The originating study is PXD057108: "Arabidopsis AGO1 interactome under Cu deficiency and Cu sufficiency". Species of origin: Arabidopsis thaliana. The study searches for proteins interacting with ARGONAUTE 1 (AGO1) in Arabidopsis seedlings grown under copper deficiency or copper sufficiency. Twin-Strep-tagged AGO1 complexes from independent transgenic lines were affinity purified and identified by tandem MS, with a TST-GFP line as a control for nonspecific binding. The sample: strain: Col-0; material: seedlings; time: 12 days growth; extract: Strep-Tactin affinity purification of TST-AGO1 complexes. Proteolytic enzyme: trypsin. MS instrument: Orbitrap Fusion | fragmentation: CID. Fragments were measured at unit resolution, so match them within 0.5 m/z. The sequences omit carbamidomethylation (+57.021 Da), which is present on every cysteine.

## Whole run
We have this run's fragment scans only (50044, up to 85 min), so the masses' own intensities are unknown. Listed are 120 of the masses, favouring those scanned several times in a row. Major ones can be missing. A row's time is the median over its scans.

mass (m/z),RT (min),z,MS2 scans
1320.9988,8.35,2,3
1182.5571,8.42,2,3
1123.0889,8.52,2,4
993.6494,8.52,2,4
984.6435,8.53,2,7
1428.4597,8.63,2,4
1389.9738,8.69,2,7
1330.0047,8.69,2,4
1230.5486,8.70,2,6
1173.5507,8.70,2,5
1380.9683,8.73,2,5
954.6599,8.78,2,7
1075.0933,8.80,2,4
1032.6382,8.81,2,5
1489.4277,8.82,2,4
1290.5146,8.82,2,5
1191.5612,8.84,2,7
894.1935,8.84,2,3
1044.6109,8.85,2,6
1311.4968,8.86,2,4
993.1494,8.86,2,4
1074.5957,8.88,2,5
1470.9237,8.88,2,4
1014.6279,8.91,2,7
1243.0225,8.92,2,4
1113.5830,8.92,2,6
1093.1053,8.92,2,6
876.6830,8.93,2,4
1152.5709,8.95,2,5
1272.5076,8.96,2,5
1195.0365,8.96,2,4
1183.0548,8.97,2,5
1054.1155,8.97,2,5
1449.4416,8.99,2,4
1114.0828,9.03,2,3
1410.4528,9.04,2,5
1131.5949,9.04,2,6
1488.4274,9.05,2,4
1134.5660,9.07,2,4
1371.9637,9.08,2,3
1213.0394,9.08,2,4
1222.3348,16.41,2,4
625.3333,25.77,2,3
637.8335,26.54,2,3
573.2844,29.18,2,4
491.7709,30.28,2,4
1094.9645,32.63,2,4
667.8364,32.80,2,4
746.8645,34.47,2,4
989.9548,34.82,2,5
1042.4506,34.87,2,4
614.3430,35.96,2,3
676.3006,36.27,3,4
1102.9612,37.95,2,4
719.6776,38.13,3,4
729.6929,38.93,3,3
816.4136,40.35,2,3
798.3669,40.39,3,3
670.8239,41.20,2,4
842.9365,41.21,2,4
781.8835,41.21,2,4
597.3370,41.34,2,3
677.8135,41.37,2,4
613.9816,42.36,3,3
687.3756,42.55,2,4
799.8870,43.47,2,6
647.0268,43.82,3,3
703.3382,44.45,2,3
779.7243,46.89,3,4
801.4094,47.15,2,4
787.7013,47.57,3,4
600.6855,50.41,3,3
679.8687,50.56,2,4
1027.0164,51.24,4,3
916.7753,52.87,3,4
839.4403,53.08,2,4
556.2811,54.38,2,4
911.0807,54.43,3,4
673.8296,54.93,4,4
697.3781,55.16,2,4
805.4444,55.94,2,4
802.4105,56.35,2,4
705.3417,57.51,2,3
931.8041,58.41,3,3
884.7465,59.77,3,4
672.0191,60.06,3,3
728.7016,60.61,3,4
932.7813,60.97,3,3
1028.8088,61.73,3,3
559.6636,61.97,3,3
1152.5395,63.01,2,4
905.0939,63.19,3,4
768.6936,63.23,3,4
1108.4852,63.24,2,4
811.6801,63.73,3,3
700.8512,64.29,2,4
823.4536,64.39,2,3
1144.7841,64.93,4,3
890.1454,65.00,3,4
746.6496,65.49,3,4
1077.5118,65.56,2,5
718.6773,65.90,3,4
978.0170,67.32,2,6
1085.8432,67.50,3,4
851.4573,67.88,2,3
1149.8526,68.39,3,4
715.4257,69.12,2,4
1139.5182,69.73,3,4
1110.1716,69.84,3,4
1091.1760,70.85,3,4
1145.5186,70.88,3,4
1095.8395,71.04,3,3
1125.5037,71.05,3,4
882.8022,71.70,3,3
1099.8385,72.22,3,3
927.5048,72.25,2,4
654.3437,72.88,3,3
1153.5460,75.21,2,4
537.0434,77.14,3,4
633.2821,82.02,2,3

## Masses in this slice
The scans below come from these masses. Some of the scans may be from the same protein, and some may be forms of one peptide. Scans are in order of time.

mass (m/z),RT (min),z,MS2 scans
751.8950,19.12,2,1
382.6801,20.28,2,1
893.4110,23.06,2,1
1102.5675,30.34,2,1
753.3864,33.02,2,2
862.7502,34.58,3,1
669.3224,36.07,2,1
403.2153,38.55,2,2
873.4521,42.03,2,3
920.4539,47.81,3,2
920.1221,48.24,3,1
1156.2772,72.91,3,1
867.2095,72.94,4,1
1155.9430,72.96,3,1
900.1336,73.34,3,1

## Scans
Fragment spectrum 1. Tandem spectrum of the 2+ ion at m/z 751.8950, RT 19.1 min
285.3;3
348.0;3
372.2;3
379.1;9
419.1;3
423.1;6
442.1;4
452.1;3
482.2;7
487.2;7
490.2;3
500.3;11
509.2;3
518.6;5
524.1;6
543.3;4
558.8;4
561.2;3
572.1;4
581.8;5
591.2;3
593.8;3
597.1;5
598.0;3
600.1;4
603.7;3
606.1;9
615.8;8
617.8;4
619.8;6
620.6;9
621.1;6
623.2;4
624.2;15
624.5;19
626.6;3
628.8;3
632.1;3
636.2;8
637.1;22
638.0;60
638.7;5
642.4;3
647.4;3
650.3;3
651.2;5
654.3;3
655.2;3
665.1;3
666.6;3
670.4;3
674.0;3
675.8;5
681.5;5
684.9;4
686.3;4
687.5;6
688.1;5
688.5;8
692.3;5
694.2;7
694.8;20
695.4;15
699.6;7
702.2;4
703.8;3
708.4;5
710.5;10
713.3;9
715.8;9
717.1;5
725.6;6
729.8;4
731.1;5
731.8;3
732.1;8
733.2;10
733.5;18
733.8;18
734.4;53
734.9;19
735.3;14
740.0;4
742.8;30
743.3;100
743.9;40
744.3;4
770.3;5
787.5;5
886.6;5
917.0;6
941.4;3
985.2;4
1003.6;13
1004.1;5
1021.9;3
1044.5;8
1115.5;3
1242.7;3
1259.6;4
Match: QGSDASAVATDKKPK (confidence 98%)
Protein: NAD(P)H-quinone oxidoreductase subunit S, chloroplastic (ndhS, Q9T0A4)
Annotated peaks: {"500.3": "y4", "886.6": "y8", "1003.6": "b11", "1259.6": "b13", "1242.7": "b13-NH3", "615.8": "y5 or y12^2", "743.3": "precursor-H2O^2", "743.9": "precursor-NH3^2"}

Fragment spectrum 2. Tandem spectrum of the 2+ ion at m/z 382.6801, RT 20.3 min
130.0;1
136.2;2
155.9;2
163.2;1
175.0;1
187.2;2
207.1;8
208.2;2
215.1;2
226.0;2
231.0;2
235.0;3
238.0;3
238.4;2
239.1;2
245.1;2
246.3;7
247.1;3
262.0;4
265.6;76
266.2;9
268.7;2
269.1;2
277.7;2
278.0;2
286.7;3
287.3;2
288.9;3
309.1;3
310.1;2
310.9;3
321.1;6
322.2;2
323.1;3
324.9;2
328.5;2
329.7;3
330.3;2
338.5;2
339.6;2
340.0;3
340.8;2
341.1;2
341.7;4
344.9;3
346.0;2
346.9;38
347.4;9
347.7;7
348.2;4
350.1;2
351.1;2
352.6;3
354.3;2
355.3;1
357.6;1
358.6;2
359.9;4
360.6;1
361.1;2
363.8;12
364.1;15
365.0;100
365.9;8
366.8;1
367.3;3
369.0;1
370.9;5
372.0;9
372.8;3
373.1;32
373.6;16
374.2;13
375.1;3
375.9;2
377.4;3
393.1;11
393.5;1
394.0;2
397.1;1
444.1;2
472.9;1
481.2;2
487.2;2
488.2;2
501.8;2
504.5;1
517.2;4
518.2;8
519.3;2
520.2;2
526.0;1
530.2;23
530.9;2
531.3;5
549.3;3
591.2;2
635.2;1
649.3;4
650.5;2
Match: not identified

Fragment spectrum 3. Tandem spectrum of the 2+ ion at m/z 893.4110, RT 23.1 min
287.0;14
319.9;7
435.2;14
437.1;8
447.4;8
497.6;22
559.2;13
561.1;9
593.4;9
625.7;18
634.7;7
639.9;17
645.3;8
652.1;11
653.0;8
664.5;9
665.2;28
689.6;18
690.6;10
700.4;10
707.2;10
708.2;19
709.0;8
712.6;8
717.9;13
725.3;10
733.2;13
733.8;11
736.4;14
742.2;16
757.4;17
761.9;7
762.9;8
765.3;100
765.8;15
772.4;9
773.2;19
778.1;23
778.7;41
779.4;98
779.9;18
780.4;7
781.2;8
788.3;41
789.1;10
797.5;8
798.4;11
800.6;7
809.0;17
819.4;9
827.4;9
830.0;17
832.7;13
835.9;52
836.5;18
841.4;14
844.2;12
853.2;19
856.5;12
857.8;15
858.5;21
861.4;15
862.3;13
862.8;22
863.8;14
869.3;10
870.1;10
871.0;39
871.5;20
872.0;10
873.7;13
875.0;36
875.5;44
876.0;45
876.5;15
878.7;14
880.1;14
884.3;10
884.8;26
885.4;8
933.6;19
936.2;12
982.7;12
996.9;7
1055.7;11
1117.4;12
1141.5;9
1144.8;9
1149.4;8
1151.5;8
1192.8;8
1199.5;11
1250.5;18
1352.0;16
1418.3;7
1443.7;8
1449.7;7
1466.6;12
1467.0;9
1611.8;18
Match: YRDTTSESSNHYVAR (confidence 90%)
Protein: Probable 2-oxoacid dependent dioxygenase (GSL-OH, Q9SKK4)
Annotated peaks: {"645.3": "y5", "1149.4": "y10", "1250.5": "y11", "625.7": "y11^2", "1466.6": "y13", "733.8": "y13^2", "319.9": "b2", "435.2": "b3", "853.2": "b7", "1141.5": "b10", "1611.8": "b14", "1449.7": "y13-NH3", "707.2": "b6-NH3", "761.9": "b13-H2O^2", "884.3": "precursor-H2O^2"}

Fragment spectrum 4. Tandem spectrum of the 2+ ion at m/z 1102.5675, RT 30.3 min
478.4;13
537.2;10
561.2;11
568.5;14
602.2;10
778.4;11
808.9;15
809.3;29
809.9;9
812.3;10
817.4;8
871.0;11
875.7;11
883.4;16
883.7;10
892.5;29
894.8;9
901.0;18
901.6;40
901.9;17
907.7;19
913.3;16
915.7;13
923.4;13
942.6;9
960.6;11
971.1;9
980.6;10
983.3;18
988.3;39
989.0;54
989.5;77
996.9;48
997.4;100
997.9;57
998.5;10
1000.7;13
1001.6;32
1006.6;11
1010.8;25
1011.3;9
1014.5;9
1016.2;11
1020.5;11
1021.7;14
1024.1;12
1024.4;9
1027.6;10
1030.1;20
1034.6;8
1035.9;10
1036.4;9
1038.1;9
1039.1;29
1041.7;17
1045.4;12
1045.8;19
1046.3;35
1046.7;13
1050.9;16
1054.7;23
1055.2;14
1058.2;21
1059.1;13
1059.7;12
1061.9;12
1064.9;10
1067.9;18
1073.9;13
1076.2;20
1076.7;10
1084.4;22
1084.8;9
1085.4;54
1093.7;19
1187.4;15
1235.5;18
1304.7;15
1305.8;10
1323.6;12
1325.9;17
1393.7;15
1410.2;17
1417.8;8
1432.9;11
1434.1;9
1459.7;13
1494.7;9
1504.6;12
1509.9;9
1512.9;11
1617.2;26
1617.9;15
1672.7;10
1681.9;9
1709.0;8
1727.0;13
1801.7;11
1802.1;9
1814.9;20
Match: SASSAPSPSQAKPSSEKVSPFK (confidence 90%)
Protein: AT3g56130/F18O21_90 (BLP3, Q93W03)
Annotated peaks: {"478.4": "y4", "1304.7": "y12", "1432.9": "y13", "901.0": "y17^2", "1727.0": "b18", "883.4": "b10-NH3", "1093.7": "precursor-H2O^2", "1305.8": "y12 13C", "1434.1": "y13 13C"}

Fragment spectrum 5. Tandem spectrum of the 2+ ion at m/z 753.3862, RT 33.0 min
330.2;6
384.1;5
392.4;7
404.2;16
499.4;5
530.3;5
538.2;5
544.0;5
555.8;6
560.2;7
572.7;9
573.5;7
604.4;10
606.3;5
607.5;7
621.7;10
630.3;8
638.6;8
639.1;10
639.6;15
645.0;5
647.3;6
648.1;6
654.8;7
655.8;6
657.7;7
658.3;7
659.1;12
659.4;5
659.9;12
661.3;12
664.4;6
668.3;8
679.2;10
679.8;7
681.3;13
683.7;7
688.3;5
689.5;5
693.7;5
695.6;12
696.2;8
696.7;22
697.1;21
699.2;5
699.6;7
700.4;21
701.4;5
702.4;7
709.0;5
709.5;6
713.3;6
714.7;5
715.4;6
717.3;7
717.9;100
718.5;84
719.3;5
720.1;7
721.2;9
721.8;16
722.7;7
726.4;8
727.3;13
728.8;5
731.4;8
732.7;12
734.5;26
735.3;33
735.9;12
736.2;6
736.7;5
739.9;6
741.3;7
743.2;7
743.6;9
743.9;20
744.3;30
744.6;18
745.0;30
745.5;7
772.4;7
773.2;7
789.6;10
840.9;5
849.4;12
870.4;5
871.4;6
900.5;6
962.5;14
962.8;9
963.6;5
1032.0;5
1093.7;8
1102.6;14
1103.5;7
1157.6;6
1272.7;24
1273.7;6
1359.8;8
Match: IGQNMLDKSDAVSK (confidence 99%)
Protein: Protein TPLATE (TPLATE, F4J8D3)
Annotated peaks: {"404.2": "y4", "606.3": "y6", "734.5": "y7", "849.4": "y8", "962.5": "y9", "1093.7": "y10", "604.4": "y11^2", "697.1": "y13^2", "772.4": "b7", "900.5": "b8", "1102.6": "b10", "1272.7": "b12", "1359.8": "b13", "744.6": "precursor-H2O^2", "1103.5": "b10 13C", "1273.7": "b12 13C"}

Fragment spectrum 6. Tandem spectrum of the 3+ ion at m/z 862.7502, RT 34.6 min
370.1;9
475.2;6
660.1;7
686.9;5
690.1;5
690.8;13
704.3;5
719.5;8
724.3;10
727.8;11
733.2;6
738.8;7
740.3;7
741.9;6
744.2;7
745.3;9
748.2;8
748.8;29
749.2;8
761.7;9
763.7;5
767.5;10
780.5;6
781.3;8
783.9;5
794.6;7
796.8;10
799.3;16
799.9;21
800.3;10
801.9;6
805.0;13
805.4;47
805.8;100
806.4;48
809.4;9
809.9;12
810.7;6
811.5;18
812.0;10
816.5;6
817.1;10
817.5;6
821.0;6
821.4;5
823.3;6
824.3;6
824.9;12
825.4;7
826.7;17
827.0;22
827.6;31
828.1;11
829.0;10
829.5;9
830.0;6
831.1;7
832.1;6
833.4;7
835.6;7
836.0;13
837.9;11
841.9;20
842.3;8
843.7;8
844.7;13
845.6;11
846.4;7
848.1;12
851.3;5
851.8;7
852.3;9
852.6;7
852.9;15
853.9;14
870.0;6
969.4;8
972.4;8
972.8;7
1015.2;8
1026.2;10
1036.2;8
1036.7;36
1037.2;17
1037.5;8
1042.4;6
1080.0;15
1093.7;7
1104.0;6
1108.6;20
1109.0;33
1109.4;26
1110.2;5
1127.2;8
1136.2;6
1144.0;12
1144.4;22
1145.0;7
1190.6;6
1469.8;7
Match: IGQAGSGALQAENDSSDQSIGPNGRR at M+1 (confidence 90%)
Protein: Transcription initiation factor TFIID subunit 5 (TAF5, Q6S7B0)
Annotated peaks: {"816.5": "y15^2", "852.3": "y16^2", "972.4": "y18^2", "1036.7": "y20^2", "1080.0": "y21^2", "1109.0": "y22^2", "1144.4": "y23^2", "805.8": "y24^3", "824.9": "y25^3", "370.1": "b4", "1042.4": "b22^2"}

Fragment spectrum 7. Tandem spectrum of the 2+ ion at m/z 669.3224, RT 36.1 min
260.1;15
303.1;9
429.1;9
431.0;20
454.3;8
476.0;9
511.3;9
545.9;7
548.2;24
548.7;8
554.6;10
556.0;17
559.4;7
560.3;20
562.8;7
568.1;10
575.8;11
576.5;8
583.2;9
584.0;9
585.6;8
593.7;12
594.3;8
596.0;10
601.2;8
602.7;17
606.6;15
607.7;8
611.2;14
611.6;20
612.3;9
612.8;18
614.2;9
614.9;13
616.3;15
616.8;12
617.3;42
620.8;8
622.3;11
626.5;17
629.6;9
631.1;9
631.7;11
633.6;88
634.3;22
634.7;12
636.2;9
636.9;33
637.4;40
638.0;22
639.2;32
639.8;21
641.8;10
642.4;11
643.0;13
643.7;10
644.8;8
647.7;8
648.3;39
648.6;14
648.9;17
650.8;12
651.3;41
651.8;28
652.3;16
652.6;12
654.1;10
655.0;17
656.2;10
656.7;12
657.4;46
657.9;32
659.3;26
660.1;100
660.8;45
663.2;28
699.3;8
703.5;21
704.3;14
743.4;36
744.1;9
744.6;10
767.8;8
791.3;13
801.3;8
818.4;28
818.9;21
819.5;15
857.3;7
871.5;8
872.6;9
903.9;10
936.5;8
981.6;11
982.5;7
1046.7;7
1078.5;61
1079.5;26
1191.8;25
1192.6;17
Match: [Acetyl]-AENYDRASELK (confidence 99%)
Protein: Probable 2-oxoacid dependent dioxygenase (GSL-OH, Q9SKK4)
Annotated peaks: {"260.1": "y2", "703.5": "y6", "818.4": "y7", "981.6": "y8", "548.7": "y9^2", "791.3": "b6", "1078.5": "b9", "1191.8": "b10", "801.3": "y7-NH3", "617.3": "b5-H2O", "660.1": "precursor-H2O^2", "982.5": "y8 13C", "1079.5": "b9 13C", "1192.6": "b10 13C"}

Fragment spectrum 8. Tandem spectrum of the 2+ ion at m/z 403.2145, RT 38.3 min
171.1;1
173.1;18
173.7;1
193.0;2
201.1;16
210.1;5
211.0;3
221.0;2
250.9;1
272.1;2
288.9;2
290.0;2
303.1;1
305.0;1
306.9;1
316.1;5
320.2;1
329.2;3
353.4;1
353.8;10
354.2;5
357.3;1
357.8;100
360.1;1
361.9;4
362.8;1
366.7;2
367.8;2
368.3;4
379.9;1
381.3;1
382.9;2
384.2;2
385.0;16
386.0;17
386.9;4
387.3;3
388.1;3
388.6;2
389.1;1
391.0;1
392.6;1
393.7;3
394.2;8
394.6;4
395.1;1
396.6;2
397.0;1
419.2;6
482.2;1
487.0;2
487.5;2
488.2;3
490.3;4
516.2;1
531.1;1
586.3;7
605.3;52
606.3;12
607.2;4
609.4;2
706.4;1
Match: SIDAFPR (confidence 65%)
Protein: hypothetical protein (AT9943_LOCUS11747, A0A7G2EPN5), if the peptide is right
Annotated peaks: {"272.1": "y2", "419.2": "y3", "490.3": "y4", "605.3": "y5", "201.1": "b2", "316.1": "b3", "173.1": "a2", "394.2": "precursor-H2O^2", "606.3": "y5 13C"}

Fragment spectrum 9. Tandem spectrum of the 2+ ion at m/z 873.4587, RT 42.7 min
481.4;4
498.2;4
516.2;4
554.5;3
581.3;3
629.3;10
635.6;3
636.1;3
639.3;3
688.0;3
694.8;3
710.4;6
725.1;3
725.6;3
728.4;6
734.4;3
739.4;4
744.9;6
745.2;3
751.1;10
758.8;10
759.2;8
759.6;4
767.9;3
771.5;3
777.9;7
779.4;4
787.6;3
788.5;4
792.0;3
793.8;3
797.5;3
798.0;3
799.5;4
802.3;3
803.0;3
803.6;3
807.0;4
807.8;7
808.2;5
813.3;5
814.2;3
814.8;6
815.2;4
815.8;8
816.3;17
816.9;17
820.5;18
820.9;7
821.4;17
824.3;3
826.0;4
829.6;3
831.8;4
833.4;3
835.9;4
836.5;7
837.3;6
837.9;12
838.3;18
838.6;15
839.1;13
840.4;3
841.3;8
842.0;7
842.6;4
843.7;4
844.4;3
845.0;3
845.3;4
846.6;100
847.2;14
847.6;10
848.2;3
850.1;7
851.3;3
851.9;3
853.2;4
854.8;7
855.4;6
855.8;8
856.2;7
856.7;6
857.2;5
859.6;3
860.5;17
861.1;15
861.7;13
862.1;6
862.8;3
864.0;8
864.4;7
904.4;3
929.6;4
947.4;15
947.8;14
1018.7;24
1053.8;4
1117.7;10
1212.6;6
Match: SAVEEIVASPASAVCKK (confidence 98%)
Protein: Protein TPLATE (TPLATE, F4J8D3)
Annotated peaks: {"860.5": "y8", "947.4": "y9", "1018.7": "y10", "1117.7": "y11", "516.2": "b5", "629.3": "b6", "728.4": "b7", "799.5": "b8", "498.2": "b5-H2O", "710.4": "b7-H2O"}

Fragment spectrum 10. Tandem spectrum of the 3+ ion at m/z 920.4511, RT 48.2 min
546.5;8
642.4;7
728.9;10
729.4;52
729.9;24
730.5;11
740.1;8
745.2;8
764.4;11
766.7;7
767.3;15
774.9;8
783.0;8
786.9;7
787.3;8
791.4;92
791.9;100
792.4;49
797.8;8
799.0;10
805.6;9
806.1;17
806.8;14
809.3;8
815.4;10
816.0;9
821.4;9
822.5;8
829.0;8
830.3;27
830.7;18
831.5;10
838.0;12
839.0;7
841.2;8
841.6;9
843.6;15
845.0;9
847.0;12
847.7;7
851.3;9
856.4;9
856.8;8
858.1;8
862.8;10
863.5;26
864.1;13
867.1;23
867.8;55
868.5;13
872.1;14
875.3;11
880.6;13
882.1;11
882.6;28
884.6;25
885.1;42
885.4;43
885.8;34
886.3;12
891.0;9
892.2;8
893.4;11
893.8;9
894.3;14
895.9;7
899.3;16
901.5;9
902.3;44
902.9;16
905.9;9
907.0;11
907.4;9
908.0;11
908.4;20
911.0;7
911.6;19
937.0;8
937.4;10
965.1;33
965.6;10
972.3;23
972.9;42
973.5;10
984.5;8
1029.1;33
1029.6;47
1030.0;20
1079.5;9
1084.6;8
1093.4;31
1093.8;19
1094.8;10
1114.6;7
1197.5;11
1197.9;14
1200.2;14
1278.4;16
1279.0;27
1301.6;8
Match: TEDDIKLANSVDVGSLRDPQ[Deamidated]EDSVR (confidence 40%) / TEDDIKLAN[Deamidated]SVDVGSLRDPQEDSVR (confidence 25%)
These differ only in where the modification sits.
Protein: Cytochrome b-c1 complex subunit Rieske-1, mitochondrial (UCR1-1, Q94JS0) (or a close relative), if the peptide is right
Annotated peaks for the leading candidate: {"880.6": "y16^2", "937.4": "y17^2", "972.9": "y18^2", "1029.6": "y19^2", "1093.4": "y20^2", "815.4": "b7", "1301.6": "b12", "907.4": "b17^2", "965.1": "b18^2", "1200.2": "b22^2", "642.4": "b12-H2O^2", "729.4": "b14^2 or y20^3"}

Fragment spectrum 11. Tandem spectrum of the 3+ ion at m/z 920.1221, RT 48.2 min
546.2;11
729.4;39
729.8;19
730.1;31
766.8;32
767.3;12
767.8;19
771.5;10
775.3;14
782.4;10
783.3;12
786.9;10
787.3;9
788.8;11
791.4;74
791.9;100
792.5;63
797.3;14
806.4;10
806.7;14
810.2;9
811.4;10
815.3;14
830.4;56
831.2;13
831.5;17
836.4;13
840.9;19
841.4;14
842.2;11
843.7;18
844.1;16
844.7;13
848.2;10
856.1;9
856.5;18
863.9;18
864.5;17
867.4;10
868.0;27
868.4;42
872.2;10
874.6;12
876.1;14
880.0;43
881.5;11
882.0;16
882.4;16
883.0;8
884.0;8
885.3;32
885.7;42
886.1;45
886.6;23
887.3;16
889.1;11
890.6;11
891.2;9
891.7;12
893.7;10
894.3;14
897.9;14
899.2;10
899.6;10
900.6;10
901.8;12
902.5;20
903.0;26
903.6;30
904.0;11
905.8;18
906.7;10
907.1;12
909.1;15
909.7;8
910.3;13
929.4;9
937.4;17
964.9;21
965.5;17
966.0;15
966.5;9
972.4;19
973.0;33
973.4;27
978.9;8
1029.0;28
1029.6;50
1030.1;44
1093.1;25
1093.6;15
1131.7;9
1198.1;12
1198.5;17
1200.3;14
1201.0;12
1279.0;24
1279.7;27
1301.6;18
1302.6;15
Match: TEDDIKLANSVDVGSLRDPQEDSVR (confidence 90%)
Protein: Cytochrome b-c1 complex subunit Rieske-1, mitochondrial (UCR1-1, Q94JS0) (or a close relative)
Annotated peaks: {"830.4": "y7", "786.9": "y14^2", "836.4": "y15^2", "880.0": "y16^2", "1029.0": "y19^2", "1093.1": "y20^2", "766.8": "y21^3", "815.3": "b7", "868.4": "b8-H2O", "1301.6": "y11 or b12"}

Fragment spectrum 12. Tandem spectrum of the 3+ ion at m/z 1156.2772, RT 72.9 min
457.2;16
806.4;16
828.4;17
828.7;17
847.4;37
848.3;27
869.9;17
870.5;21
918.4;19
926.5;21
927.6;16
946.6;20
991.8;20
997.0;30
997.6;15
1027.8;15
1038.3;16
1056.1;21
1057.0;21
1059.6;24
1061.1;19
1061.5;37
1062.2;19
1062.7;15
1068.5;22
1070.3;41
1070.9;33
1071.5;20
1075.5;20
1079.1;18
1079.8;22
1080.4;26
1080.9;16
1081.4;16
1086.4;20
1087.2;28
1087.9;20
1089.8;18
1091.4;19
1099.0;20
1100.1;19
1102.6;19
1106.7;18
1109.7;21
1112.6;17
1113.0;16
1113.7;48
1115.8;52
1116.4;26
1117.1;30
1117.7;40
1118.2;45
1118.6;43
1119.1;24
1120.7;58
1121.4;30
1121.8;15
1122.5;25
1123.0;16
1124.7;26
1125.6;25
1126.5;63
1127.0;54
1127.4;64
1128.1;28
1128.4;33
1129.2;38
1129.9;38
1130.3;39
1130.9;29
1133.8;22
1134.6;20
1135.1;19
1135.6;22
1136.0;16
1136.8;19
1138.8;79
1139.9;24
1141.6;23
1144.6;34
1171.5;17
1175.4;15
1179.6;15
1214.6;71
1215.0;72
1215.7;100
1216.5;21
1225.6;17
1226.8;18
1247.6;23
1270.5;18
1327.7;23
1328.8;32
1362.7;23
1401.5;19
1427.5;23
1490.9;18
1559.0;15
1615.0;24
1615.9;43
Match: EGDAIKEGQVIGYLHQLGTELPVTSDVAGEVLK at M+1 (confidence 80%)
Protein: AT3g56130/F18O21_90 (BLP3, Q93W03), if the peptide is right
Annotated peaks: {"1117.7": "y11", "1215.0": "y12", "1327.7": "y13", "1615.0": "y16", "997.0": "y19^2", "1135.6": "y21^2", "1490.9": "y28^2", "1027.8": "b10", "869.9": "b16^2", "926.5": "b17^2", "1070.3": "b20^2", "1127.0": "b21^2", "1175.4": "b22^2", "1179.6": "b12-H2O", "1215.7": "b23-H2O^2"}

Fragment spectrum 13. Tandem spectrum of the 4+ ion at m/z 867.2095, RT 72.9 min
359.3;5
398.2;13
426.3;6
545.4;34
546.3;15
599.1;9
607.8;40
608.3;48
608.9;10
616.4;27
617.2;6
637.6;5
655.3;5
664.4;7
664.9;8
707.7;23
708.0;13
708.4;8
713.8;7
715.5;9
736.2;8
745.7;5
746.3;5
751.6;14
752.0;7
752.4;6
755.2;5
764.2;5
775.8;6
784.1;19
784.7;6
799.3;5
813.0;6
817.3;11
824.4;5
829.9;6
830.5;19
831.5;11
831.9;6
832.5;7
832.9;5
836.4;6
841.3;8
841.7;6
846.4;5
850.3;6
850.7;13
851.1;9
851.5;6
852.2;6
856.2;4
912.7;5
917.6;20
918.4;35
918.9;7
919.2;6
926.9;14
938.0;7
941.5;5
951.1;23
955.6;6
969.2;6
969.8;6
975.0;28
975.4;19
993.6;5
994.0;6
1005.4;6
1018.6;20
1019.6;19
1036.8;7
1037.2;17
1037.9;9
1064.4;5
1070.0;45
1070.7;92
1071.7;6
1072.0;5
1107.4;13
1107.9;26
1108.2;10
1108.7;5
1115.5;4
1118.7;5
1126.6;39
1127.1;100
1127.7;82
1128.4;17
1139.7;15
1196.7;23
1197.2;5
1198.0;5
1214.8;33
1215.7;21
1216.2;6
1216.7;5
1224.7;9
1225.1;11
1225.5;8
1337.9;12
Match: EGDAIKEGQVIGYLHQLGTELPVTSDVAGEVLK (confidence 99%)
Protein: AT3g56130/F18O21_90 (BLP3, Q93W03)
Annotated peaks: {"359.3": "y3", "545.4": "y5", "616.4": "y6", "715.5": "y7", "830.5": "y8", "917.6": "y9", "1018.6": "y10", "1214.8": "y12", "608.3": "y12^2", "926.9": "b17^2", "1070.0": "b20^2", "1126.6": "b21^2", "784.1": "b22^3", "1225.1": "b23^2", "850.7": "b24^3", "951.1": "b27^3", "1196.7": "y12-H2O", "546.3": "y5 13C", "831.5": "y8 13C", "1215.7": "y12 13C"}

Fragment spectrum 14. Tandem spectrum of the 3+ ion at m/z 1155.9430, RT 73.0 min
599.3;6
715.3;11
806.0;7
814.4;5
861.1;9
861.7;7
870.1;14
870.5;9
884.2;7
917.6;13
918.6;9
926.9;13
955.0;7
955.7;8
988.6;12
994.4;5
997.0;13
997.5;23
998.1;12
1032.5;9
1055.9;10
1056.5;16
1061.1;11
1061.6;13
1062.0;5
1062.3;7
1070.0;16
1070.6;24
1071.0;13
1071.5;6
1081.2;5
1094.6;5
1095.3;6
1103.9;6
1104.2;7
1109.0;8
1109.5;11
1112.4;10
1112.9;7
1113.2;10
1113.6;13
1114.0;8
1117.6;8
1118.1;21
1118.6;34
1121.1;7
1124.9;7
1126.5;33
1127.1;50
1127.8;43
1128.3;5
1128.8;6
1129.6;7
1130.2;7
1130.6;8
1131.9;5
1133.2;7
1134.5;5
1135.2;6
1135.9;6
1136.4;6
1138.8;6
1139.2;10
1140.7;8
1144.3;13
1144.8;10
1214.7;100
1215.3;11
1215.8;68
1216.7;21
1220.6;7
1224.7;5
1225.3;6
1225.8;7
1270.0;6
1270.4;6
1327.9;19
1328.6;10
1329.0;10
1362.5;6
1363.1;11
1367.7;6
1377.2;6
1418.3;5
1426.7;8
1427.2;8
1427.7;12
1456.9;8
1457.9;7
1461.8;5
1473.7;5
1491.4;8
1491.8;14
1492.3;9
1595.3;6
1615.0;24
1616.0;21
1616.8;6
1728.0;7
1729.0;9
Same neutral mass as scan 13, in a different charge state and at about the same time. Shared peaks include scan 13's b17^2, b23^2, y9 and y12.
Match: EGDAIKEGQVIGYLHQLGTELPVTSDVAGEVLK (confidence 99%)
Protein: AT3g56130/F18O21_90 (BLP3, Q93W03)
Annotated peaks: {"917.6": "y9", "1214.7": "y12", "1327.9": "y13", "1456.9": "y14", "1615.0": "y16", "1728.0": "y17", "1135.2": "y21^2", "1270.0": "y24^2", "1362.5": "y26^2", "1427.2": "y27^2", "1055.9": "y30^3", "1113.2": "y32^3", "1140.7": "b11", "1473.7": "b14", "806.0": "b15^2", "870.1": "b16^2", "926.9": "b17^2", "955.0": "b18^2", "1224.7": "b23^2", "861.1": "b16-H2O^2", "1061.1": "b20-H2O^2", "1126.5": "b21^2 or y21-H2O^2", "918.6": "y9 13C", "1457.9": "y14 13C", "1616.0": "y16 13C", "1729.0": "y17 13C"}

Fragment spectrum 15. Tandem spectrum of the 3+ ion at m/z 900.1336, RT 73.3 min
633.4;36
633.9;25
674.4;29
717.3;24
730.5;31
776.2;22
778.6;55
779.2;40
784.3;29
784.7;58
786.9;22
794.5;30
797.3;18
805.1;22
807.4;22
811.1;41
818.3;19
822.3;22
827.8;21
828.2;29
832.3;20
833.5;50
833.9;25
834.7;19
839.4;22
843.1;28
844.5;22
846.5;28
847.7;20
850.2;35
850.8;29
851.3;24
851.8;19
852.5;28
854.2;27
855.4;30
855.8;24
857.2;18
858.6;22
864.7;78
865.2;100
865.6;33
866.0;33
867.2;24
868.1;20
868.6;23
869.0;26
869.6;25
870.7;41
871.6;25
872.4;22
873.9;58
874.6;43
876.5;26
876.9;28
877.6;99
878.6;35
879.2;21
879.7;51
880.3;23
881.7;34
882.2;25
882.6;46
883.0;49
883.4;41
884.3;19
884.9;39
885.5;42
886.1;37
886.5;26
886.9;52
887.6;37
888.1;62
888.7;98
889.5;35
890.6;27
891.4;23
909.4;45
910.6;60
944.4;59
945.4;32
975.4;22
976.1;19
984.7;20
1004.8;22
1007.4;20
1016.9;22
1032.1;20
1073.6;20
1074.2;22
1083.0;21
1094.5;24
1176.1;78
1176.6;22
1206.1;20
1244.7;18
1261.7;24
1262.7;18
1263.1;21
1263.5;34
Match: SSSSAAALTPAPSAHGSFSSSKLPPSLR (confidence 45%)
Protein: non-specific serine/threonine protein kinase (T18B22.10, Q9M1P3), if the peptide is right
Annotated peaks: {"984.7": "y9", "1176.1": "y24^2", "944.4": "b11", "1206.1": "b26^2", "855.4": "b10-H2O", "945.4": "b11 13C"}

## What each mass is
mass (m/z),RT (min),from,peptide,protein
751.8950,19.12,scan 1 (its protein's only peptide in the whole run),QGSDASAVATDKKPK,ndhS (rests on one peptide)
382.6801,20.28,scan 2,unlabelled,-
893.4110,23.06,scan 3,YRDTTSESSNHYVAR,GSL-OH
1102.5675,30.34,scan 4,SASSAPSPSQAKPSSEKVSPFK,BLP3
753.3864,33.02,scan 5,IGQNMLDKSDAVSK,TPLATE
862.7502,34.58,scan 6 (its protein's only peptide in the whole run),IGQAGSGALQAENDSSDQSIGPNGRR at M+1,TAF5 (rests on one peptide)
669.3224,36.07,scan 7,[Acetyl]-AENYDRASELK,GSL-OH
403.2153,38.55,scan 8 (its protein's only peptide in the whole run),SIDAFPR (uncertain),"hypothetical protein (A0A7G2EPN5), if the peptide is right (rests on one peptide)"
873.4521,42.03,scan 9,SAVEEIVASPASAVCKK,TPLATE
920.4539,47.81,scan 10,TEDDIKLANSVDVGSLRDPQ[Deamidated]EDSVR (only a guess),"UCR1-1 (or a close relative), if the peptide is right"
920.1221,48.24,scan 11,TEDDIKLANSVDVGSLRDPQEDSVR,UCR1-1 (or a close relative)
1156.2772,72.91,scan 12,EGDAIKEGQVIGYLHQLGTELPVTSDVAGEVLK at M+1 (uncertain),"BLP3, if the peptide is right"
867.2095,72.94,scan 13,EGDAIKEGQVIGYLHQLGTELPVTSDVAGEVLK,BLP3
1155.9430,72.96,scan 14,EGDAIKEGQVIGYLHQLGTELPVTSDVAGEVLK,BLP3
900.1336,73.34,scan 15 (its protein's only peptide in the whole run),SSSSAAALTPAPSAHGSFSSSKLPPSLR (only a guess),"T18B22.10, if the peptide is right (rests on one peptide)"

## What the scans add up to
- Scans 3 and 7: 2 peptides of Probable 2-oxoacid dependent dioxygenase (GSL-OH, Q9SKK4). These scans cover residues 2-12 and 332-346 of its 359 residues.
- Scans 4, 13 and 14: 2 peptides of AT3g56130/F18O21_90 (BLP3, Q93W03). These scans cover residues 151-172 and 221-253 of its 281 residues. Scan 12 may belong here too.
- Scans 5 and 9: 2 peptides of Protein TPLATE (TPLATE, F4J8D3). These scans cover residues 43-59 and 169-182 of its 1176 residues.